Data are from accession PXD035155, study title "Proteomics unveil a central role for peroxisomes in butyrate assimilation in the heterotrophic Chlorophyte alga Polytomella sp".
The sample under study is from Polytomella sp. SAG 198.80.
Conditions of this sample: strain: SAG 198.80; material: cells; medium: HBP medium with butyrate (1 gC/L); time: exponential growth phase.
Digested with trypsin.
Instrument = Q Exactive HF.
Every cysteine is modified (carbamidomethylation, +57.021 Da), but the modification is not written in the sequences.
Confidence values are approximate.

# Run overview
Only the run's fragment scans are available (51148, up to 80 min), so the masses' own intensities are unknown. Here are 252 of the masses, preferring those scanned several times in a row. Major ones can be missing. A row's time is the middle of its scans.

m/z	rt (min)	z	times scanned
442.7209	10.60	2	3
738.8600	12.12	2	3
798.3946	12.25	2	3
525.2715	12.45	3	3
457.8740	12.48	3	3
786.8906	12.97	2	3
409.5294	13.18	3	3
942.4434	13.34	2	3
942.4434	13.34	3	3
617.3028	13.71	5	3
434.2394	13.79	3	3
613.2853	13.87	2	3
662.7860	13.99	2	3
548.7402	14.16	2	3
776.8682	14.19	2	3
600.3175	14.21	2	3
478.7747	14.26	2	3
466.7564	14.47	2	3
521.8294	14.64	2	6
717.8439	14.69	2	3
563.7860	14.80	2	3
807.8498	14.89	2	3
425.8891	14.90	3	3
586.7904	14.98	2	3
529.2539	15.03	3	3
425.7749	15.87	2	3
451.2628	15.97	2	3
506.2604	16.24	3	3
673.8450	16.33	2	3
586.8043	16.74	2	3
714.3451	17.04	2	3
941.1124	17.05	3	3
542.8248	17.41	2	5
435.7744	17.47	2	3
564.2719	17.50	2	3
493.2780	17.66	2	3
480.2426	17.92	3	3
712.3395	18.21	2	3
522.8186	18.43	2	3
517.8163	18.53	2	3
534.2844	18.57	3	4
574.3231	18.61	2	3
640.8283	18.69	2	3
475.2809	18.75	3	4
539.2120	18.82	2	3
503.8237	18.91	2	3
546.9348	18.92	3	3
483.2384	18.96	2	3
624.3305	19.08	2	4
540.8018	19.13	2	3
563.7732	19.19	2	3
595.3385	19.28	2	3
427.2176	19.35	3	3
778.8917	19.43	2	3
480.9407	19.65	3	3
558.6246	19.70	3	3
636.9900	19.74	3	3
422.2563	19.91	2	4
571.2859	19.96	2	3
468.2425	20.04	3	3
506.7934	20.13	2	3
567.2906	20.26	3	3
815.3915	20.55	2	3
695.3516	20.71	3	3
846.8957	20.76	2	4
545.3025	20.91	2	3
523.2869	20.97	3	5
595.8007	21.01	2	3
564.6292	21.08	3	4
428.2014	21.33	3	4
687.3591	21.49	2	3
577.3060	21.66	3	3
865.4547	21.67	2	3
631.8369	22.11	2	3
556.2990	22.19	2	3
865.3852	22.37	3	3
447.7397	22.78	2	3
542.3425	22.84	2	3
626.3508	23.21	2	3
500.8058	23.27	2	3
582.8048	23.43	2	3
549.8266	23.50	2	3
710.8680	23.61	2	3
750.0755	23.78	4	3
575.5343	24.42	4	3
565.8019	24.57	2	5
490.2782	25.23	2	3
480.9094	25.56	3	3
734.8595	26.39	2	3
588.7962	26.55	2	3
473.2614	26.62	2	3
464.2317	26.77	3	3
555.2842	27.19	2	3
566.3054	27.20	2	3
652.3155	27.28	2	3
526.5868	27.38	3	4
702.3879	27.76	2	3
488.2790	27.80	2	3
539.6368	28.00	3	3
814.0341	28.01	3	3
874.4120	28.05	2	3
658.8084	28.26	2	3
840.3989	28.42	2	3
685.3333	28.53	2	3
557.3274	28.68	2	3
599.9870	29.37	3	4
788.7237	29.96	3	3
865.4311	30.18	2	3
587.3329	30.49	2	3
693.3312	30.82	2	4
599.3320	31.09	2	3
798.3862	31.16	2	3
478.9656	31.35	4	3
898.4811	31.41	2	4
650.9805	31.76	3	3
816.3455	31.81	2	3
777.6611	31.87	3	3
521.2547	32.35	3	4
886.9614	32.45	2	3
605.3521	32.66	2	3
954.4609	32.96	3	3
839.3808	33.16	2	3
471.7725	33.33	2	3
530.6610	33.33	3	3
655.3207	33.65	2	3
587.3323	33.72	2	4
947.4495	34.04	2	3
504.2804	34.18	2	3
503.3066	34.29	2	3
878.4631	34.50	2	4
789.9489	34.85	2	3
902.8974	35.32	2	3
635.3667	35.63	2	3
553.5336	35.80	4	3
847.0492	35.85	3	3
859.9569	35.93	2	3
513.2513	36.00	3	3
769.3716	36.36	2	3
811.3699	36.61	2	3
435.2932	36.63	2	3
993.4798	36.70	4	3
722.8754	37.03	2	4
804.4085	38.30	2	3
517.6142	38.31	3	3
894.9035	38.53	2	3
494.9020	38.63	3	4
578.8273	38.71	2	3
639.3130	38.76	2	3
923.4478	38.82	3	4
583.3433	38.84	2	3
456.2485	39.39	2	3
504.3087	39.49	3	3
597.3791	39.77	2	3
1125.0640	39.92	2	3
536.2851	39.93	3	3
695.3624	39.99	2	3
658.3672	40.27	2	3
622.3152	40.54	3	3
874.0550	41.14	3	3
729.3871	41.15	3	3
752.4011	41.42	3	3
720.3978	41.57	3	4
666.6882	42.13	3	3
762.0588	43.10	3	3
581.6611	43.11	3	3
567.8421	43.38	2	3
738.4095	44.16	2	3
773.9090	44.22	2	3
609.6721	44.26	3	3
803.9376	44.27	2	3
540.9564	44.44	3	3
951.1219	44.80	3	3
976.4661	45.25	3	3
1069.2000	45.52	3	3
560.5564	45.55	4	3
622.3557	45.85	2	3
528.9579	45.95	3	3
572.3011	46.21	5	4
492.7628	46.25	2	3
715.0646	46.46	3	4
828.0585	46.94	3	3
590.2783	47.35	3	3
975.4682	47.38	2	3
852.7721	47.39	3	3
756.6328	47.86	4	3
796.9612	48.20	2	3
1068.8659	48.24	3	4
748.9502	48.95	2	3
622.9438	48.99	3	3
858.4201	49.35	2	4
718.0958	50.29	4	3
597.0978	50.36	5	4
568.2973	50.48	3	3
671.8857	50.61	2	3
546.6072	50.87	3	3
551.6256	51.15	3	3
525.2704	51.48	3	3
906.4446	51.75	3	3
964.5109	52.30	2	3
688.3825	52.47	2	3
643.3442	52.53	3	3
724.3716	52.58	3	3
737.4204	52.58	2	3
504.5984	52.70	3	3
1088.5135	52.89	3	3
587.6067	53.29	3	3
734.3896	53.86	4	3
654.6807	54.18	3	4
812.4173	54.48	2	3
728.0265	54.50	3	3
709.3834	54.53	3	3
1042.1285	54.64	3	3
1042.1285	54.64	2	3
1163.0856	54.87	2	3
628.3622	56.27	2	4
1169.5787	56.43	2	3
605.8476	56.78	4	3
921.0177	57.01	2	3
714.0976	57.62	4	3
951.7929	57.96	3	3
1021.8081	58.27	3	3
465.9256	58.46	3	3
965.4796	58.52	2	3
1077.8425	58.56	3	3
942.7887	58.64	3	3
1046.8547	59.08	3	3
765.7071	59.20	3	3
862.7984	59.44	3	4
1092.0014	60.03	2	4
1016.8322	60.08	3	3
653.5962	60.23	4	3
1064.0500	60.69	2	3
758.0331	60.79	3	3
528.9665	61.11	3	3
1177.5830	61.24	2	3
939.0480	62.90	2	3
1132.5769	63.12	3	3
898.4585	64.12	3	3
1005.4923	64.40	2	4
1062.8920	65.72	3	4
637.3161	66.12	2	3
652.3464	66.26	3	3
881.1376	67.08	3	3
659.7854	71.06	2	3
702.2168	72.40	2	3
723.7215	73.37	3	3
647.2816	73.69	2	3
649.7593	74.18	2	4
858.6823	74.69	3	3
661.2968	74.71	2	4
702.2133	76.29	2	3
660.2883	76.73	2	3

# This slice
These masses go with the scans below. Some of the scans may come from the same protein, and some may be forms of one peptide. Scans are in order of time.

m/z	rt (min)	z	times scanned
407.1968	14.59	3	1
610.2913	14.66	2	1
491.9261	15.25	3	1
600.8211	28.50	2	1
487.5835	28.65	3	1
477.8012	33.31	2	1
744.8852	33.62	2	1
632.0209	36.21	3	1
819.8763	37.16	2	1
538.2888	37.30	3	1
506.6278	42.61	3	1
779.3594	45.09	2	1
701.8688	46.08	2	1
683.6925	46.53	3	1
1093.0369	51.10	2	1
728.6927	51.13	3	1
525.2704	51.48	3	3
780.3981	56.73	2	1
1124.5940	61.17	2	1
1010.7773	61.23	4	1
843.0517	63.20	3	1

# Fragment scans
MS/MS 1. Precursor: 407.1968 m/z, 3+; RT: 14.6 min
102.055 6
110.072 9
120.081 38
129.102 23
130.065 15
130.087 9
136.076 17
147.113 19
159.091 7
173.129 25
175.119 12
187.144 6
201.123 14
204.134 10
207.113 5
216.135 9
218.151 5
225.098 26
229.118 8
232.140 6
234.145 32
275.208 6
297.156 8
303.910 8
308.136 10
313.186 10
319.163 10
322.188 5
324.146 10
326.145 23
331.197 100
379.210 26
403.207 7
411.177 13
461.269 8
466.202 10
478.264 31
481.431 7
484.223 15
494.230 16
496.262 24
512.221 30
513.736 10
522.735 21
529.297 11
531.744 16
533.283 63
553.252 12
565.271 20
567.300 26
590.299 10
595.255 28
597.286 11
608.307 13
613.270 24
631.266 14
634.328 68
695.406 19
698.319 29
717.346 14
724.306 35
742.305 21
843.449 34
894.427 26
Ranking: {"TSHWTEFPSK": "confident, 99%"}
Source protein: MTHFR SAM-binding regulatory domain-containing protein (PPAR00522_LOCUS14581, A0A7S0YJX9, Polytomella parva)
Identified fragments: 147.11 (y_1); 234.15 (y_2); 331.20 (y_3); 478.26 (y_4); 894.43 (y_7); 326.15 (b_3); 512.22 (b_4); 613.27 (b_5); 742.31 (b_6); 129.10 (y_1-18); 130.09 (y_1-17); 216.14 (y_2-18); 313.19 (y_3-18); 308.14 (b_3-18); 595.26 (b_5-18); 724.31 (b_6-18); 411.18 (int SHW); 102.06 (imm(E)); 110.07 (imm(H)); 120.08 (imm(F)); 159.09 (imm(W))

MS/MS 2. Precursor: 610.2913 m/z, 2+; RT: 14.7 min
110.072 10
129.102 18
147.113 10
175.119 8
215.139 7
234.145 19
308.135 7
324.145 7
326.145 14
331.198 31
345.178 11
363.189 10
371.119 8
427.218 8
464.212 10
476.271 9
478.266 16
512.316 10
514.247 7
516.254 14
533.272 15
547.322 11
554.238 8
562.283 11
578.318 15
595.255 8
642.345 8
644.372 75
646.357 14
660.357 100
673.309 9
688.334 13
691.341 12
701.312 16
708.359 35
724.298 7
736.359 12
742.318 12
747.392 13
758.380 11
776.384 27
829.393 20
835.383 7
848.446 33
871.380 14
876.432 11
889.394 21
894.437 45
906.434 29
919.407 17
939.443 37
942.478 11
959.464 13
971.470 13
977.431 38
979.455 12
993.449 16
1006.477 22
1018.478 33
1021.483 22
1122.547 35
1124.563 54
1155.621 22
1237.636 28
The same neutral mass as scan 1, in a different charge state and at about the same time. The peaks in common include scan 1's b_3, b_6, y_1, y_2, y_3, y_4 and y_7.
Ranking: {"TSHWTEFPSK": "confident, 99%"}
Source protein: MTHFR SAM-binding regulatory domain-containing protein (PPAR00522_LOCUS14581, A0A7S0YJX9, Polytomella parva)
Identified fragments: 147.11 (y_1); 234.15 (y_2); 331.20 (y_3); 478.27 (y_4); 708.36 (y_6); 894.44 (y_7); 516.25 (y_8^2); 326.15 (b_3); 742.32 (b_6); 889.39 (b_7); 129.10 (y_1-18); 876.43 (y_7-18); 308.14 (b_3-18); 595.26 (b_5-18); 724.30 (b_6-18); 871.38 (b_7-18); 554.24 (int HWTE); 110.07 (imm(H))

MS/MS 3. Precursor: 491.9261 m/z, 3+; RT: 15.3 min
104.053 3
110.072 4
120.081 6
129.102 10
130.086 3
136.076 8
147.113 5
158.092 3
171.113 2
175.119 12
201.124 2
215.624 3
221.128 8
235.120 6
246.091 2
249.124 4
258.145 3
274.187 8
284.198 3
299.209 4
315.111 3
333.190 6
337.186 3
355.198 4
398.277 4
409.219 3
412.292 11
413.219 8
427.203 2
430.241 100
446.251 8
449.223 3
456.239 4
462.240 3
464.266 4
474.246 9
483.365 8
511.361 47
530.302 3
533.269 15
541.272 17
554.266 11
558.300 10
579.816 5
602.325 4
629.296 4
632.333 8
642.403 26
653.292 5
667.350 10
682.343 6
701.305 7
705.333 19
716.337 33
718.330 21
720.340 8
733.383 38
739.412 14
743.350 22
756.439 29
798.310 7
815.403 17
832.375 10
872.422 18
Ranking: {"KGILVMNCQPSAR": "confident, 99%"}
Source protein: MTHFR SAM-binding regulatory domain-containing protein (PPAR00522_LOCUS14581, A0A7S0YJX9, Polytomella parva)
Identified fragments: 175.12 (y_1); 333.19 (y_3); 430.24 (y_4); 215.62 (y_4^2); 558.30 (y_5); 718.33 (y_6); 832.38 (y_7); 299.21 (b_3); 412.29 (b_4); 511.36 (b_5); 642.40 (b_6); 756.44 (b_7); 158.09 (y_1-17); 413.22 (y_4-17); 541.27 (y_5-17); 701.31 (y_6-17); 739.41 (b_7-17); 483.37 (a_5); 171.11 (int GI); 246.09 (int MN); 284.20 (int GIL); 104.05 (imm(M))

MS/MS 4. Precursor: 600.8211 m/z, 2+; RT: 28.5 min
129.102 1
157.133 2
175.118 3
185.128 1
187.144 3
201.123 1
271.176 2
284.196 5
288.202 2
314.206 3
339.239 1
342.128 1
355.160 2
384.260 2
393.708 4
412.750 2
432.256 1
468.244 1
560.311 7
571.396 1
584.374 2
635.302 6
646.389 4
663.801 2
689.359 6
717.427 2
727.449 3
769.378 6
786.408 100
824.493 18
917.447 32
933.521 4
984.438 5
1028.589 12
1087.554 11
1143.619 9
Ranking: {"LGIMPEQLGSR": "confident, 99%"}
Source protein: MTHFR SAM-binding regulatory domain-containing protein (PPAR00522_LOCUS14581, A0A7S0YJX9, Polytomella parva)
Identified fragments: 175.12 (y_1); 432.26 (y_4); 560.31 (y_5); 689.36 (y_6); 786.41 (y_7); 393.71 (y_7^2); 917.45 (y_8); 1087.55 (y_10); 284.20 (b_3); 355.16 (int PEQ); 468.24 (int PEQL)

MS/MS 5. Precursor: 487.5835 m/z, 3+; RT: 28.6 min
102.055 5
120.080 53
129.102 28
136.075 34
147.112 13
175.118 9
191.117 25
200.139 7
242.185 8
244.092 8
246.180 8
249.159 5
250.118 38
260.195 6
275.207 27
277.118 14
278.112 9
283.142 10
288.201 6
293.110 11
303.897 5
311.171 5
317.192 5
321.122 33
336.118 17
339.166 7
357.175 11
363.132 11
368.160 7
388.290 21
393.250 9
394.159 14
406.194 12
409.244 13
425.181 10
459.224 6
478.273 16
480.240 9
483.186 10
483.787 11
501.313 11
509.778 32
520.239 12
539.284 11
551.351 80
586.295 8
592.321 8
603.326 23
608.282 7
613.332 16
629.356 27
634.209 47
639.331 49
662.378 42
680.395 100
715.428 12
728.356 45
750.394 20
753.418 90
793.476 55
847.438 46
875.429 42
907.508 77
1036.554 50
Ranking: {"NYFENIEYLKK": "confident, 99%"}
Source protein: MTHFR SAM-binding regulatory domain-containing protein (PPAR00522_LOCUS14581, A0A7S0YJX9, Polytomella parva)
Identified fragments: 147.11 (y_1); 275.21 (y_2); 388.29 (y_3); 551.35 (y_4); 680.40 (y_5); 793.48 (y_6); 907.51 (y_7); 1036.55 (y_8); 592.32 (y_9^2); 278.11 (b_2); 425.18 (b_3); 129.10 (y_1-18); 662.38 (y_5-18); 509.78 (y_8-18^2); 250.12 (a_2); 242.19 (int LK); 244.09 (int EN); 277.12 (int FE); 293.11 (int EY); 339.17 (int ENI-18); 357.18 (int ENI); 406.19 (int IEY); 520.24 (int NIEY); 102.06 (imm(E)); 120.08 (imm(F)); 136.08 (imm(Y))

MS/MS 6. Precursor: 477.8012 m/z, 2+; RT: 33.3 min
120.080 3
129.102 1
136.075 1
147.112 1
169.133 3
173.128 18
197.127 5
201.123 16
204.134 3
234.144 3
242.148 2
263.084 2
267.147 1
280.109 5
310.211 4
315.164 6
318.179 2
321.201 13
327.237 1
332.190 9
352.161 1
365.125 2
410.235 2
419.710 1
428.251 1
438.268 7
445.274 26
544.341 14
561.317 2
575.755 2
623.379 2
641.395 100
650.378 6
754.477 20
Ranking: {"SLLPVLQGK": "confident, 99%"}
Source protein: MTHFR SAM-binding regulatory domain-containing protein (PPAR00522_LOCUS14581, A0A7S0YJX9, Polytomella parva)
Identified fragments: 147.11 (y_1); 204.13 (y_2); 332.19 (y_3); 445.27 (y_4); 544.34 (y_5); 641.40 (y_6); 321.20 (y_6^2); 754.48 (y_7); 201.12 (b_2); 129.10 (y_1-18); 315.16 (y_3-17); 428.25 (y_4-17); 173.13 (a_2); 169.13 (int PV-28); 197.13 (int PV); 242.15 (int LQ); 310.21 (int LPV); 438.27 (int PVLQ)

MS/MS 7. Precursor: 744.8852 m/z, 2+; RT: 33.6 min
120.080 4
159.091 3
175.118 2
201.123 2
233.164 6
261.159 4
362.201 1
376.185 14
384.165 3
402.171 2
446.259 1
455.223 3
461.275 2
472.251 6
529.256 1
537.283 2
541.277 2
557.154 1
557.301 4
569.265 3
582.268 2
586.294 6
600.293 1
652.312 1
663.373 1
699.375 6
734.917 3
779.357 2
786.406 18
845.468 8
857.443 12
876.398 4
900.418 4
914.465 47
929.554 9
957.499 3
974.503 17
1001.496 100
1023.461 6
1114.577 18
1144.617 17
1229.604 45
Ranking: {"ASWGIEVSNVEAVK": "likely, 80%", "anything else": "unlikely, 20%"}
Source protein: MTHFR SAM-binding regulatory domain-containing protein (PPAR00522_LOCUS14581, A0A7S0YJX9, Polytomella parva), if the peptide is right
Identified fragments: 446.26 (y_4); 845.47 (y_8); 974.50 (y_9); 1144.62 (y_11); 402.17 (b_4); 957.50 (y_9-17); 384.17 (b_4-18); 159.09 (imm(W))

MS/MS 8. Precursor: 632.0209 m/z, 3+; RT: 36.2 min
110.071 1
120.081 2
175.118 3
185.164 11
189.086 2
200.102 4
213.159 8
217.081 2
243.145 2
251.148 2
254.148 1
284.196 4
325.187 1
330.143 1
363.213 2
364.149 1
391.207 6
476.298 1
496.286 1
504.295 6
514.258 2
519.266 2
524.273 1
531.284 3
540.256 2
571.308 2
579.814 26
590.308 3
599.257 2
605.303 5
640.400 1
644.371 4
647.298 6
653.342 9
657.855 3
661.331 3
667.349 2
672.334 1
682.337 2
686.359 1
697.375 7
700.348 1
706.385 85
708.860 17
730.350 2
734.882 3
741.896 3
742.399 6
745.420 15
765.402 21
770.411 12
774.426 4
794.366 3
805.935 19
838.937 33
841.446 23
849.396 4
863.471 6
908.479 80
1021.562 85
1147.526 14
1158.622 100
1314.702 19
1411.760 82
Ranking: {"VLAAGAPGVHLYTLNLER": "confident, 99%"}
Source protein: MTHFR SAM-binding regulatory domain-containing protein (PPAR00522_LOCUS14581, A0A7S0YJX9, Polytomella parva)
Identified fragments: 175.12 (y_1); 531.28 (y_4); 644.37 (y_5); 745.42 (y_6); 908.48 (y_7); 1021.56 (y_8); 1158.62 (y_9); 579.81 (y_9^2); 1314.70 (y_11); 657.86 (y_11^2); 1411.76 (y_12); 706.39 (y_12^2); 741.90 (y_13^2); 770.41 (y_14^2); 805.94 (y_15^2); 841.45 (y_16^2); 213.16 (b_2); 284.20 (b_3); 514.26 (y_4-17); 571.31 (y_9-17^2); 697.38 (y_12-18^2); 185.16 (a_2); 200.10 (int AAG); 251.15 (int HL); 254.15 (int PGV); 325.19 (int APGV); 391.21 (int PGVH); 667.35 (int PGVHLY); 110.07 (imm(H))

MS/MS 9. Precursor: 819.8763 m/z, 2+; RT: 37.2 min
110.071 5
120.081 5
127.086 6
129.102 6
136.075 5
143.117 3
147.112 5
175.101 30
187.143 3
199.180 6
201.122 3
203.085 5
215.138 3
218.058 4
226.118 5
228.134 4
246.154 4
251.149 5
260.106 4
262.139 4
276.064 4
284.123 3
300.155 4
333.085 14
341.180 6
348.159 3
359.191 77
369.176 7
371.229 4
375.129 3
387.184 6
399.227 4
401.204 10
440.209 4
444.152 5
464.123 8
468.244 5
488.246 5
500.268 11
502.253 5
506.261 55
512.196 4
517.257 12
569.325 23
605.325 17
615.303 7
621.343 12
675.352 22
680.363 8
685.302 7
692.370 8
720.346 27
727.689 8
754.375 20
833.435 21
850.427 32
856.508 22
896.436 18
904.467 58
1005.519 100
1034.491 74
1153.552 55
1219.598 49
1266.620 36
Ranking: no reliable match

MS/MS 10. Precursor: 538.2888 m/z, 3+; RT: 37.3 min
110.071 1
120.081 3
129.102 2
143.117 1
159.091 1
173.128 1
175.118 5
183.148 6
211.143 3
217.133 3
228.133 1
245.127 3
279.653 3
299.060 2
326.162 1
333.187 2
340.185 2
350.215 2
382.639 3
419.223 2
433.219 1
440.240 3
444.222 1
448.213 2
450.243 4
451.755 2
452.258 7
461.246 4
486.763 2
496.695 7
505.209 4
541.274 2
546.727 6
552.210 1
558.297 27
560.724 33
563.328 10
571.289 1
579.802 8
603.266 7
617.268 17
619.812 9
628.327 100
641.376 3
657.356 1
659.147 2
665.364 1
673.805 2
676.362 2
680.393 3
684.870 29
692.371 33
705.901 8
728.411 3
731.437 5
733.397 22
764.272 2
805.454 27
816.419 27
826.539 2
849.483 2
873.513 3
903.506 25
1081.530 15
Ranking: {"FPLPWRPASIGTDR": "confident, 99%"}
Source protein: MTHFR SAM-binding regulatory domain-containing protein (PPAR00522_LOCUS14581, A0A7S0YJX9, Polytomella parva)
Identified fragments: 175.12 (y_1); 448.21 (y_4); 816.42 (y_8); 486.76 (y_9^2); 579.80 (y_10^2); 628.33 (y_11^2); 419.22 (y_11^3); 684.87 (y_12^2); 733.40 (y_13^2); 245.13 (b_2); 571.29 (y_10-17^2); 619.81 (y_11-17^2); 676.36 (y_12-17^2); 217.13 (a_2); 183.15 (int PL-28); 211.14 (int PL); 440.24 (int PWR); 120.08 (imm(F)); 159.09 (imm(W))

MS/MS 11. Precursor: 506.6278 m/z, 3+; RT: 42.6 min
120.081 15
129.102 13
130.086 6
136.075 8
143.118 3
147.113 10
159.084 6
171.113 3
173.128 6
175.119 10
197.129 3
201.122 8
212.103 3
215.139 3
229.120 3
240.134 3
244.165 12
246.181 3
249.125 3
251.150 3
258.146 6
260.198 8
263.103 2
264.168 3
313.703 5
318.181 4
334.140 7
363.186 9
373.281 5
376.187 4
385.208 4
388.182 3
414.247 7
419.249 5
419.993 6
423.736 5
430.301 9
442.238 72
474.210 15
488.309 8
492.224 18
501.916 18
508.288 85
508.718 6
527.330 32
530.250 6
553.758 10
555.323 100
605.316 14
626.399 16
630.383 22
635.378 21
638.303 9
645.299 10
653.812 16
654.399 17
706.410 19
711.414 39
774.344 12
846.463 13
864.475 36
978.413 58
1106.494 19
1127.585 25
Ranking: {"GRVELVGTAFDILK": "confident, 99%"}
Source protein: Ubiquinone biosynthesis protein (PPAR00522_LOCUS13850, A0A7S0YJ08, Polytomella parva)
Identified fragments: 147.11 (y_1); 260.20 (y_2); 373.28 (y_3); 488.31 (y_4); 635.38 (y_5); 706.41 (y_6); 864.48 (y_8); 442.24 (b_4); 555.32 (b_5); 654.40 (b_6); 711.41 (b_7); 129.10 (y_1-18); 130.09 (y_1-17); 846.46 (y_8-18); 423.74 (y_8-18^2); 1127.59 (b_11-18); 414.25 (a_4); 527.33 (a_5); 626.40 (a_6); 201.12 (int VE-28); 229.12 (int VE); 240.13 (int VGT-18); 258.15 (int VGT); 263.10 (int FD); 334.14 (int AFD); 376.19 (int FDI); 120.08 (imm(F))

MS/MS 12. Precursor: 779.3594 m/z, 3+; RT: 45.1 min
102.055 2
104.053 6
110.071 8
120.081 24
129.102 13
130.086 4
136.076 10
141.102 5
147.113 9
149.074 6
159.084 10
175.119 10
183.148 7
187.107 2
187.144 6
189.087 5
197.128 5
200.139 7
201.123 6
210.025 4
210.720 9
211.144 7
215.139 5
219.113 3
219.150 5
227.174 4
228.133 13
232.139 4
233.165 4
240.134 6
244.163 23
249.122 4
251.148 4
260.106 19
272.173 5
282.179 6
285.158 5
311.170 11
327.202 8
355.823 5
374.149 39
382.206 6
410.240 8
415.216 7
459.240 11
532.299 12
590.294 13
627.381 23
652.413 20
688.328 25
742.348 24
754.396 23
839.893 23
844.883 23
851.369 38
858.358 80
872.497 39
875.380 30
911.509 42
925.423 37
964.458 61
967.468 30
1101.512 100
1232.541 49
Ranking: {"MQNLVGVETMMHLTCTNMPK via the M+1 peak": "confident, 98%"}
Source protein: MTHFR SAM-binding regulatory domain-containing protein (PPAR00522_LOCUS14581, A0A7S0YJX9, Polytomella parva)
Identified fragments: 147.11 (y_1); 244.16 (y_2); 590.29 (y_5); 851.37 (y_7); 964.46 (y_8); 1101.51 (y_9); 1232.54 (y_10); 875.38 (y_15^2); 260.11 (b_2); 374.15 (b_3); 129.10 (y_1-18); 130.09 (y_1-17); 327.20 (int NLV); 102.06 (imm(E)); 104.05 (imm(M)); 110.07 (imm(H))

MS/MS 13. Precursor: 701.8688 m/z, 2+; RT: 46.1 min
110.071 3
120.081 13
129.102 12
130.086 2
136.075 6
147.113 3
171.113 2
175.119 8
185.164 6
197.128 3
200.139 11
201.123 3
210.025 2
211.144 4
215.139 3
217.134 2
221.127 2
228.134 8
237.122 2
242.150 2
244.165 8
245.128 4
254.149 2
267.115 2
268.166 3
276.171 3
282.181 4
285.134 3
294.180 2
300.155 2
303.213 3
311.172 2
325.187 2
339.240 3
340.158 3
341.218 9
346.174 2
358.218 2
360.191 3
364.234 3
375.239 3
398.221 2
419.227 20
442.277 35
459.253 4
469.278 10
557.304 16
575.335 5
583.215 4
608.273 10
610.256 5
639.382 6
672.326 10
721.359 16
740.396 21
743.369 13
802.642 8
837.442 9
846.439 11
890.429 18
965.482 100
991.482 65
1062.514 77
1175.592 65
Ranking: {"NLLATFADDGPLR": "confident, 99%"}
Source protein: WD40 repeat-containing protein SMU1 (PPAR00522_LOCUS22312, A0A7S0VM30, Polytomella parva)
Identified fragments: 175.12 (y_1); 442.28 (y_4); 557.30 (y_5); 672.33 (y_6); 743.37 (y_7); 890.43 (y_8); 991.48 (y_9); 1062.51 (y_10); 1175.59 (y_11); 228.13 (b_2); 341.22 (b_3); 846.44 (b_8); 200.14 (a_2); 211.14 (int PL); 268.17 (int GPL); 120.08 (imm(F))

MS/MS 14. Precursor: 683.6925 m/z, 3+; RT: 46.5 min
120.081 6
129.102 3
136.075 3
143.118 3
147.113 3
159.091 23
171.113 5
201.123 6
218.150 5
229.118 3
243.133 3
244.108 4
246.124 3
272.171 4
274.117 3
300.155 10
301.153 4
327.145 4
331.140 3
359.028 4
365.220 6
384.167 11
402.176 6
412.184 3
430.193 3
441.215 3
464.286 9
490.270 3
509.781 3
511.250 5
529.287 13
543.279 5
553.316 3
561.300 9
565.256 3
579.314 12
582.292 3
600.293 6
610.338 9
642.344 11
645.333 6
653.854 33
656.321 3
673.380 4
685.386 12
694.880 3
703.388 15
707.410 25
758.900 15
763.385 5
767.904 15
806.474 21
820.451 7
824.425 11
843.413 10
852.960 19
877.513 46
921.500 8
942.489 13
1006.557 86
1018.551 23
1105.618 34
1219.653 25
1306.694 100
Ranking: {"ASWGIEVSNVEAVKDVFAK": "confident, 99%"}
Source protein: MTHFR SAM-binding regulatory domain-containing protein (PPAR00522_LOCUS14581, A0A7S0YJX9, Polytomella parva)
Identified fragments: 147.11 (y_1); 218.15 (y_2); 365.22 (y_3); 464.29 (y_4); 579.31 (y_5); 707.41 (y_6); 806.47 (y_7); 877.51 (y_8); 1006.56 (y_9); 1105.62 (y_10); 553.32 (y_10^2); 610.34 (y_11^2); 1306.69 (y_12); 653.85 (y_12^2); 703.39 (y_13^2); 767.90 (y_14^2); 852.96 (y_16^2); 402.18 (b_4); 129.10 (y_1-18); 201.12 (y_2-17); 561.30 (y_5-18); 645.33 (y_12-17^2); 694.88 (y_13-17^2); 758.90 (y_14-18^2); 327.15 (b_3-18); 384.17 (b_4-18); 143.12 (int GI-28); 171.11 (int GI); 229.12 (int EV); 243.13 (int IE); 244.11 (int WG); 246.12 (int SW-28); 274.12 (int SW); 300.16 (int GIE); 301.15 (int VSN); 331.14 (int SWG); 430.19 (int EVSN); 120.08 (imm(F)); 159.09 (imm(W))

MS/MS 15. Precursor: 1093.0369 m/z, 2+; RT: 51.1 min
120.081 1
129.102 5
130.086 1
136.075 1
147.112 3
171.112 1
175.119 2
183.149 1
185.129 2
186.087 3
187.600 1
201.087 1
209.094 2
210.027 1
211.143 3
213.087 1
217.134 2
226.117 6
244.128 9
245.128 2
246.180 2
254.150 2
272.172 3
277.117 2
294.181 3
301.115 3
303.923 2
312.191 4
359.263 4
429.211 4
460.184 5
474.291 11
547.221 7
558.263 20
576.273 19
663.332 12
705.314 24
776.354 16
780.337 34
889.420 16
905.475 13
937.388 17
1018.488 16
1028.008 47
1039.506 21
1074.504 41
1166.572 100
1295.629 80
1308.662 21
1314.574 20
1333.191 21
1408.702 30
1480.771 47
Ranking: {"GQDKFEAIEGGFSCALDLVK via the M+1 peak": "confident, 99%"}
Source protein: MTHFR SAM-binding regulatory domain-containing protein (PPAR00522_LOCUS14581, A0A7S0YJX9, Polytomella parva)
Identified fragments: 147.11 (y_1); 246.18 (y_2); 359.26 (y_3); 474.29 (y_4); 905.48 (y_8); 1166.57 (y_11); 1295.63 (y_12); 1408.70 (y_13); 186.09 (b_2); 301.12 (b_3); 429.21 (b_4); 576.27 (b_5); 705.31 (b_6); 776.35 (b_7); 1018.49 (b_9); 129.10 (y_1-18); 130.09 (y_1-17); 558.26 (b_5-18); 185.13 (int AI); 201.09 (int EA); 244.13 (int DK); 277.12 (int FE); 460.18 (int CALD); 120.08 (imm(F))

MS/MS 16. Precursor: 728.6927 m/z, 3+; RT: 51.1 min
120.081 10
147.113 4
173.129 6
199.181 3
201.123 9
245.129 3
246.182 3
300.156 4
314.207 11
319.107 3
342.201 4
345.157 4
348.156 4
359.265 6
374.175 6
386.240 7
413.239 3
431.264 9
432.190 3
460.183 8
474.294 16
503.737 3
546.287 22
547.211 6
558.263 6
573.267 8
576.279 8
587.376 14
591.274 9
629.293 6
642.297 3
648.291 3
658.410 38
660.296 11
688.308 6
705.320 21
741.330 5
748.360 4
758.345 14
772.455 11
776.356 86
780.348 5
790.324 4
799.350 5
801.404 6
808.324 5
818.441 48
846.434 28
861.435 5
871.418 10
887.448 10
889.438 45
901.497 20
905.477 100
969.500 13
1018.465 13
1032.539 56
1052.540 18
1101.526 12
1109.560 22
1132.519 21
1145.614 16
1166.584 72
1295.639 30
Ranking: {"GQDKFEAIEGGFSCALDLVK": "confident, 99%"}
Source protein: MTHFR SAM-binding regulatory domain-containing protein (PPAR00522_LOCUS14581, A0A7S0YJX9, Polytomella parva)
Identified fragments: 147.11 (y_1); 246.18 (y_2); 359.27 (y_3); 474.29 (y_4); 587.38 (y_5); 658.41 (y_6); 818.44 (y_7); 905.48 (y_8); 1052.54 (y_9); 1109.56 (y_10); 1166.58 (y_11); 1295.64 (y_12); 576.28 (b_5); 705.32 (b_6); 776.36 (b_7); 889.44 (b_8); 1018.47 (b_9); 1132.52 (b_11); 799.35 (b_15^2); 801.40 (y_7-17); 887.45 (y_8-18); 546.29 (y_10-18^2); 558.26 (b_5-18); 758.35 (b_7-18); 871.42 (b_8-18); 748.36 (a_7); 300.16 (int IEG); 319.11 (int SCA); 342.20 (int LDL); 345.16 (int CAL); 348.16 (int FEA); 413.24 (int ALDL); 432.19 (int SCAL); 460.18 (int CALD); 120.08 (imm(F))

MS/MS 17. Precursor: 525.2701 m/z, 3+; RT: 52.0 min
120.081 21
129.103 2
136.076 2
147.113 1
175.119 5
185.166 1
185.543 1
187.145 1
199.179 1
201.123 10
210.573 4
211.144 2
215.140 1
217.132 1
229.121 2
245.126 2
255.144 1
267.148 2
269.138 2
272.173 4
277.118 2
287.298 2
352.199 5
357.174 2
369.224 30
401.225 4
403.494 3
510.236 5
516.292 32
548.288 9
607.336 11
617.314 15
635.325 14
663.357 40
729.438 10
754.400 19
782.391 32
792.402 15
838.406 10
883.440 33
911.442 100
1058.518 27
Ranking: {"RPFFSFEFFPPR": "confident, 99%"}
Source protein: MTHFR SAM-binding regulatory domain-containing protein (PPAR00522_LOCUS14581, A0A7S0YJX9, Polytomella parva)
Identified fragments: 175.12 (y_1); 272.17 (y_2); 369.22 (y_3); 516.29 (y_4); 663.36 (y_5); 792.40 (y_6); 401.23 (b_3); 548.29 (b_4); 635.33 (b_5); 782.39 (b_6); 911.44 (b_7); 1058.52 (b_8); 255.14 (y_2-17); 352.20 (y_3-17); 617.31 (b_5-18); 607.34 (a_5); 754.40 (a_6); 883.44 (a_7); 217.13 (int PF-28); 245.13 (int PF); 277.12 (int FE); 120.08 (imm(F))

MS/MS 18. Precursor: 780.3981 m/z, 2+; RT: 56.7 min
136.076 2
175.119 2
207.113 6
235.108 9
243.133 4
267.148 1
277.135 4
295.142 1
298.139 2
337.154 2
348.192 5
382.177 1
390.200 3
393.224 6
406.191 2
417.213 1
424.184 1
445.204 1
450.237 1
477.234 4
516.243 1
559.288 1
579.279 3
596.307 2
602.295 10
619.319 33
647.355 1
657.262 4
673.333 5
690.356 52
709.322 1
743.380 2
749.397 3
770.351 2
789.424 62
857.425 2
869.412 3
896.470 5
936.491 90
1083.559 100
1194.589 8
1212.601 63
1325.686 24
Ranking: {"AYLEFFVAPEAFR": "confident, 99%"}
Source protein: MTHFR SAM-binding regulatory domain-containing protein (PPAR00522_LOCUS14581, A0A7S0YJX9, Polytomella parva)
Identified fragments: 175.12 (y_1); 393.22 (y_3); 619.32 (y_5); 690.36 (y_6); 789.42 (y_7); 936.49 (y_8); 1083.56 (y_9); 1212.60 (y_10); 1325.69 (y_11); 235.11 (b_2); 348.19 (b_3); 477.23 (b_4); 602.30 (y_5-17); 673.33 (y_6-17); 1194.59 (y_10-18); 207.11 (a_2); 243.13 (int LE); 267.15 (int FF-28); 295.14 (int FF); 298.14 (int APE); 390.20 (int LEF); 424.18 (int EFF); 445.20 (int PEAF); 136.08 (imm(Y))

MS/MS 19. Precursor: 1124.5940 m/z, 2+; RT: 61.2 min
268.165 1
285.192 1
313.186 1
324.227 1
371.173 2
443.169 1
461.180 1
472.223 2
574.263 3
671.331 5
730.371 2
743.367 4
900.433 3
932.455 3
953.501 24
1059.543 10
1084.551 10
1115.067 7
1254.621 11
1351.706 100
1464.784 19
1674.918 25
Ranking: {"AAGITCPILPGIMPIASYAGFK": "probable, 90%"}
Source protein: MTHFR SAM-binding regulatory domain-containing protein (PPAR00522_LOCUS14581, A0A7S0YJX9, Polytomella parva)
Identified fragments: 743.37 (y_7); 953.50 (y_9); 1084.55 (y_10); 1351.71 (y_13); 1464.78 (y_14); 1674.92 (y_16); 313.19 (b_4); 574.26 (b_6); 285.19 (a_4); 268.17 (int LPG); 324.23 (int PIL); 371.17 (int CPI); 472.22 (int ITCP)

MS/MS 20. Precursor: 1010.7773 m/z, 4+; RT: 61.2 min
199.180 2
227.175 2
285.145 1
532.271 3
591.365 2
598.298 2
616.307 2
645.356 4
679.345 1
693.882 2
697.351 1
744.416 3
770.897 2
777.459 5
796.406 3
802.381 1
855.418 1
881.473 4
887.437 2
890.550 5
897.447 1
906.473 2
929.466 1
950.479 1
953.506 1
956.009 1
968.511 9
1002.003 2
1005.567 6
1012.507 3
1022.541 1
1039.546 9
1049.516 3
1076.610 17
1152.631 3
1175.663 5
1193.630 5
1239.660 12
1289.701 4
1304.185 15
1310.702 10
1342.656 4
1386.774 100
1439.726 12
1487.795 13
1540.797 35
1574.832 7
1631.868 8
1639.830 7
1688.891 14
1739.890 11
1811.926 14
Ranking: {"LLASAAFDSSVDQKPLSDAVNVATVTEASLASHVIGDVNK": "probable, 90%"}
Source protein: MTHFR SAM-binding regulatory domain-containing protein (PPAR00522_LOCUS14581, A0A7S0YJX9, Polytomella parva)
Identified fragments: 532.27 (y_5); 645.36 (y_6); 744.42 (y_7); 881.47 (y_8); 968.51 (y_9); 1039.55 (y_10); 1152.63 (y_11); 1239.66 (y_12); 1310.70 (y_13); 1439.73 (y_14); 1540.80 (y_15); 770.90 (y_15^2); 1811.93 (y_18); 906.47 (y_18^2); 956.01 (y_19^2); 1304.19 (y_26^2); 227.18 (b_2); 1022.54 (y_10-17); 950.48 (b_19-17^2); 1639.83 (b_33-18^2); 199.18 (a_2)
Looks chimeric with: AFLGGSTPNVADLSVFGVLR/2 at m/z 1010.54, with 777.46 (y_7); 1005.57 (y_9); 1076.61 (y_10); 1386.77 (y_13); 1631.87 (y_16); 1688.89 (y_17)

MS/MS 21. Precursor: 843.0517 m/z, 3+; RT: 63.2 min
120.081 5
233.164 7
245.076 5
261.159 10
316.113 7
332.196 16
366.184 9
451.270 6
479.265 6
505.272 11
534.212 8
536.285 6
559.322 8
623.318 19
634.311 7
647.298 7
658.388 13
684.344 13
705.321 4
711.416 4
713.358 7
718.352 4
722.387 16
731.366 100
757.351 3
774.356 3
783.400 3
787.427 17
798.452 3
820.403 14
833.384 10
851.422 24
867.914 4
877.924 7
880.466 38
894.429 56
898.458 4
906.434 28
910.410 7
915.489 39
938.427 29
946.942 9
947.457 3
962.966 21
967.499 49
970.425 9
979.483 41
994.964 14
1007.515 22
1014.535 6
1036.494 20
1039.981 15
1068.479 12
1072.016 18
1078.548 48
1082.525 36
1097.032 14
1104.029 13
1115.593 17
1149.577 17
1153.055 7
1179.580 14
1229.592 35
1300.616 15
Ranking: {"DEAFALWDEDWAALYPEGSVSR": "confident, 99%"}
Source protein: MTHFR SAM-binding regulatory domain-containing protein (PPAR00522_LOCUS14581, A0A7S0YJX9, Polytomella parva)
Identified fragments: 505.27 (y_5); 634.31 (y_6); 731.37 (y_7); 366.18 (y_7^2); 894.43 (y_8); 1007.52 (y_9); 1078.55 (y_10); 1149.58 (y_11); 245.08 (b_2); 316.11 (b_3); 534.21 (b_5); 647.30 (b_6); 833.38 (b_7); 713.36 (y_7-18); 332.20 (int FAL); 120.08 (imm(F))

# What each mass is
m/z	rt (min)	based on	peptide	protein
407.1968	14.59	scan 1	TSHWTEFPSK	MTHFR SAM-binding regulatory domain-containing protein (A0A7S0YJX9)
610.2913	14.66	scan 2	TSHWTEFPSK	MTHFR SAM-binding regulatory domain-containing protein (A0A7S0YJX9)
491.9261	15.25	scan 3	KGILVMNCQPSAR	MTHFR SAM-binding regulatory domain-containing protein (A0A7S0YJX9)
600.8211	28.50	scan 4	LGIMPEQLGSR	MTHFR SAM-binding regulatory domain-containing protein (A0A7S0YJX9)
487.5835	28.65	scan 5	NYFENIEYLKK	MTHFR SAM-binding regulatory domain-containing protein (A0A7S0YJX9)
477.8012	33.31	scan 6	SLLPVLQGK	MTHFR SAM-binding regulatory domain-containing protein (A0A7S0YJX9)
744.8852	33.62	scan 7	ASWGIEVSNVEAVK (uncertain)	MTHFR SAM-binding regulatory domain-containing protein (A0A7S0YJX9), if the peptide is right
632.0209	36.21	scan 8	VLAAGAPGVHLYTLNLER	MTHFR SAM-binding regulatory domain-containing protein (A0A7S0YJX9)
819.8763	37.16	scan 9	unassigned	-
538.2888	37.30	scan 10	FPLPWRPASIGTDR	MTHFR SAM-binding regulatory domain-containing protein (A0A7S0YJX9)
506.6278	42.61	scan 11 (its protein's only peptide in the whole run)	GRVELVGTAFDILK	Ubiquinone biosynthesis protein (A0A7S0YJ08) (rests on one peptide)
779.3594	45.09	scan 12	MQNLVGVETMMHLTCTNMPK via the M+1 peak	MTHFR SAM-binding regulatory domain-containing protein (A0A7S0YJX9)
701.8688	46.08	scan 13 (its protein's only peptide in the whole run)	NLLATFADDGPLR	WD40 repeat-containing protein SMU1 (A0A7S0VM30) (rests on one peptide)
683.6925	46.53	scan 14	ASWGIEVSNVEAVKDVFAK	MTHFR SAM-binding regulatory domain-containing protein (A0A7S0YJX9)
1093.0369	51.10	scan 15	GQDKFEAIEGGFSCALDLVK via the M+1 peak	MTHFR SAM-binding regulatory domain-containing protein (A0A7S0YJX9)
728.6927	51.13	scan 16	GQDKFEAIEGGFSCALDLVK	MTHFR SAM-binding regulatory domain-containing protein (A0A7S0YJX9)
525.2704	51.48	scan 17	RPFFSFEFFPPR	MTHFR SAM-binding regulatory domain-containing protein (A0A7S0YJX9)
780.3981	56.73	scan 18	AYLEFFVAPEAFR	MTHFR SAM-binding regulatory domain-containing protein (A0A7S0YJX9)
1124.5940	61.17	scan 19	AAGITCPILPGIMPIASYAGFK	MTHFR SAM-binding regulatory domain-containing protein (A0A7S0YJX9)
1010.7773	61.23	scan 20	LLASAAFDSSVDQKPLSDAVNVATVTEASLASHVIGDVNK	MTHFR SAM-binding regulatory domain-containing protein (A0A7S0YJX9)
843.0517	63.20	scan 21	DEAFALWDEDWAALYPEGSVSR	MTHFR SAM-binding regulatory domain-containing protein (A0A7S0YJX9)

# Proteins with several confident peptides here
- Scans 1, 2, 3, 4, 5, 6, 8, 10, 12, 14, 15, 16, 17, 18, 19, 20 and 21: 15 peptides of MTHFR SAM-binding regulatory domain-containing protein (PPAR00522_LOCUS14581, A0A7S0YJX9, Polytomella parva). These scans cover residues 15-26, 70-89, 117-136, 171-181, 210-231, 274-291, 300-324, 345-354, 360-399, 417-435, 471-483, 505-526 and 579-600 of its 629 residues. Scan 7 may belong here too.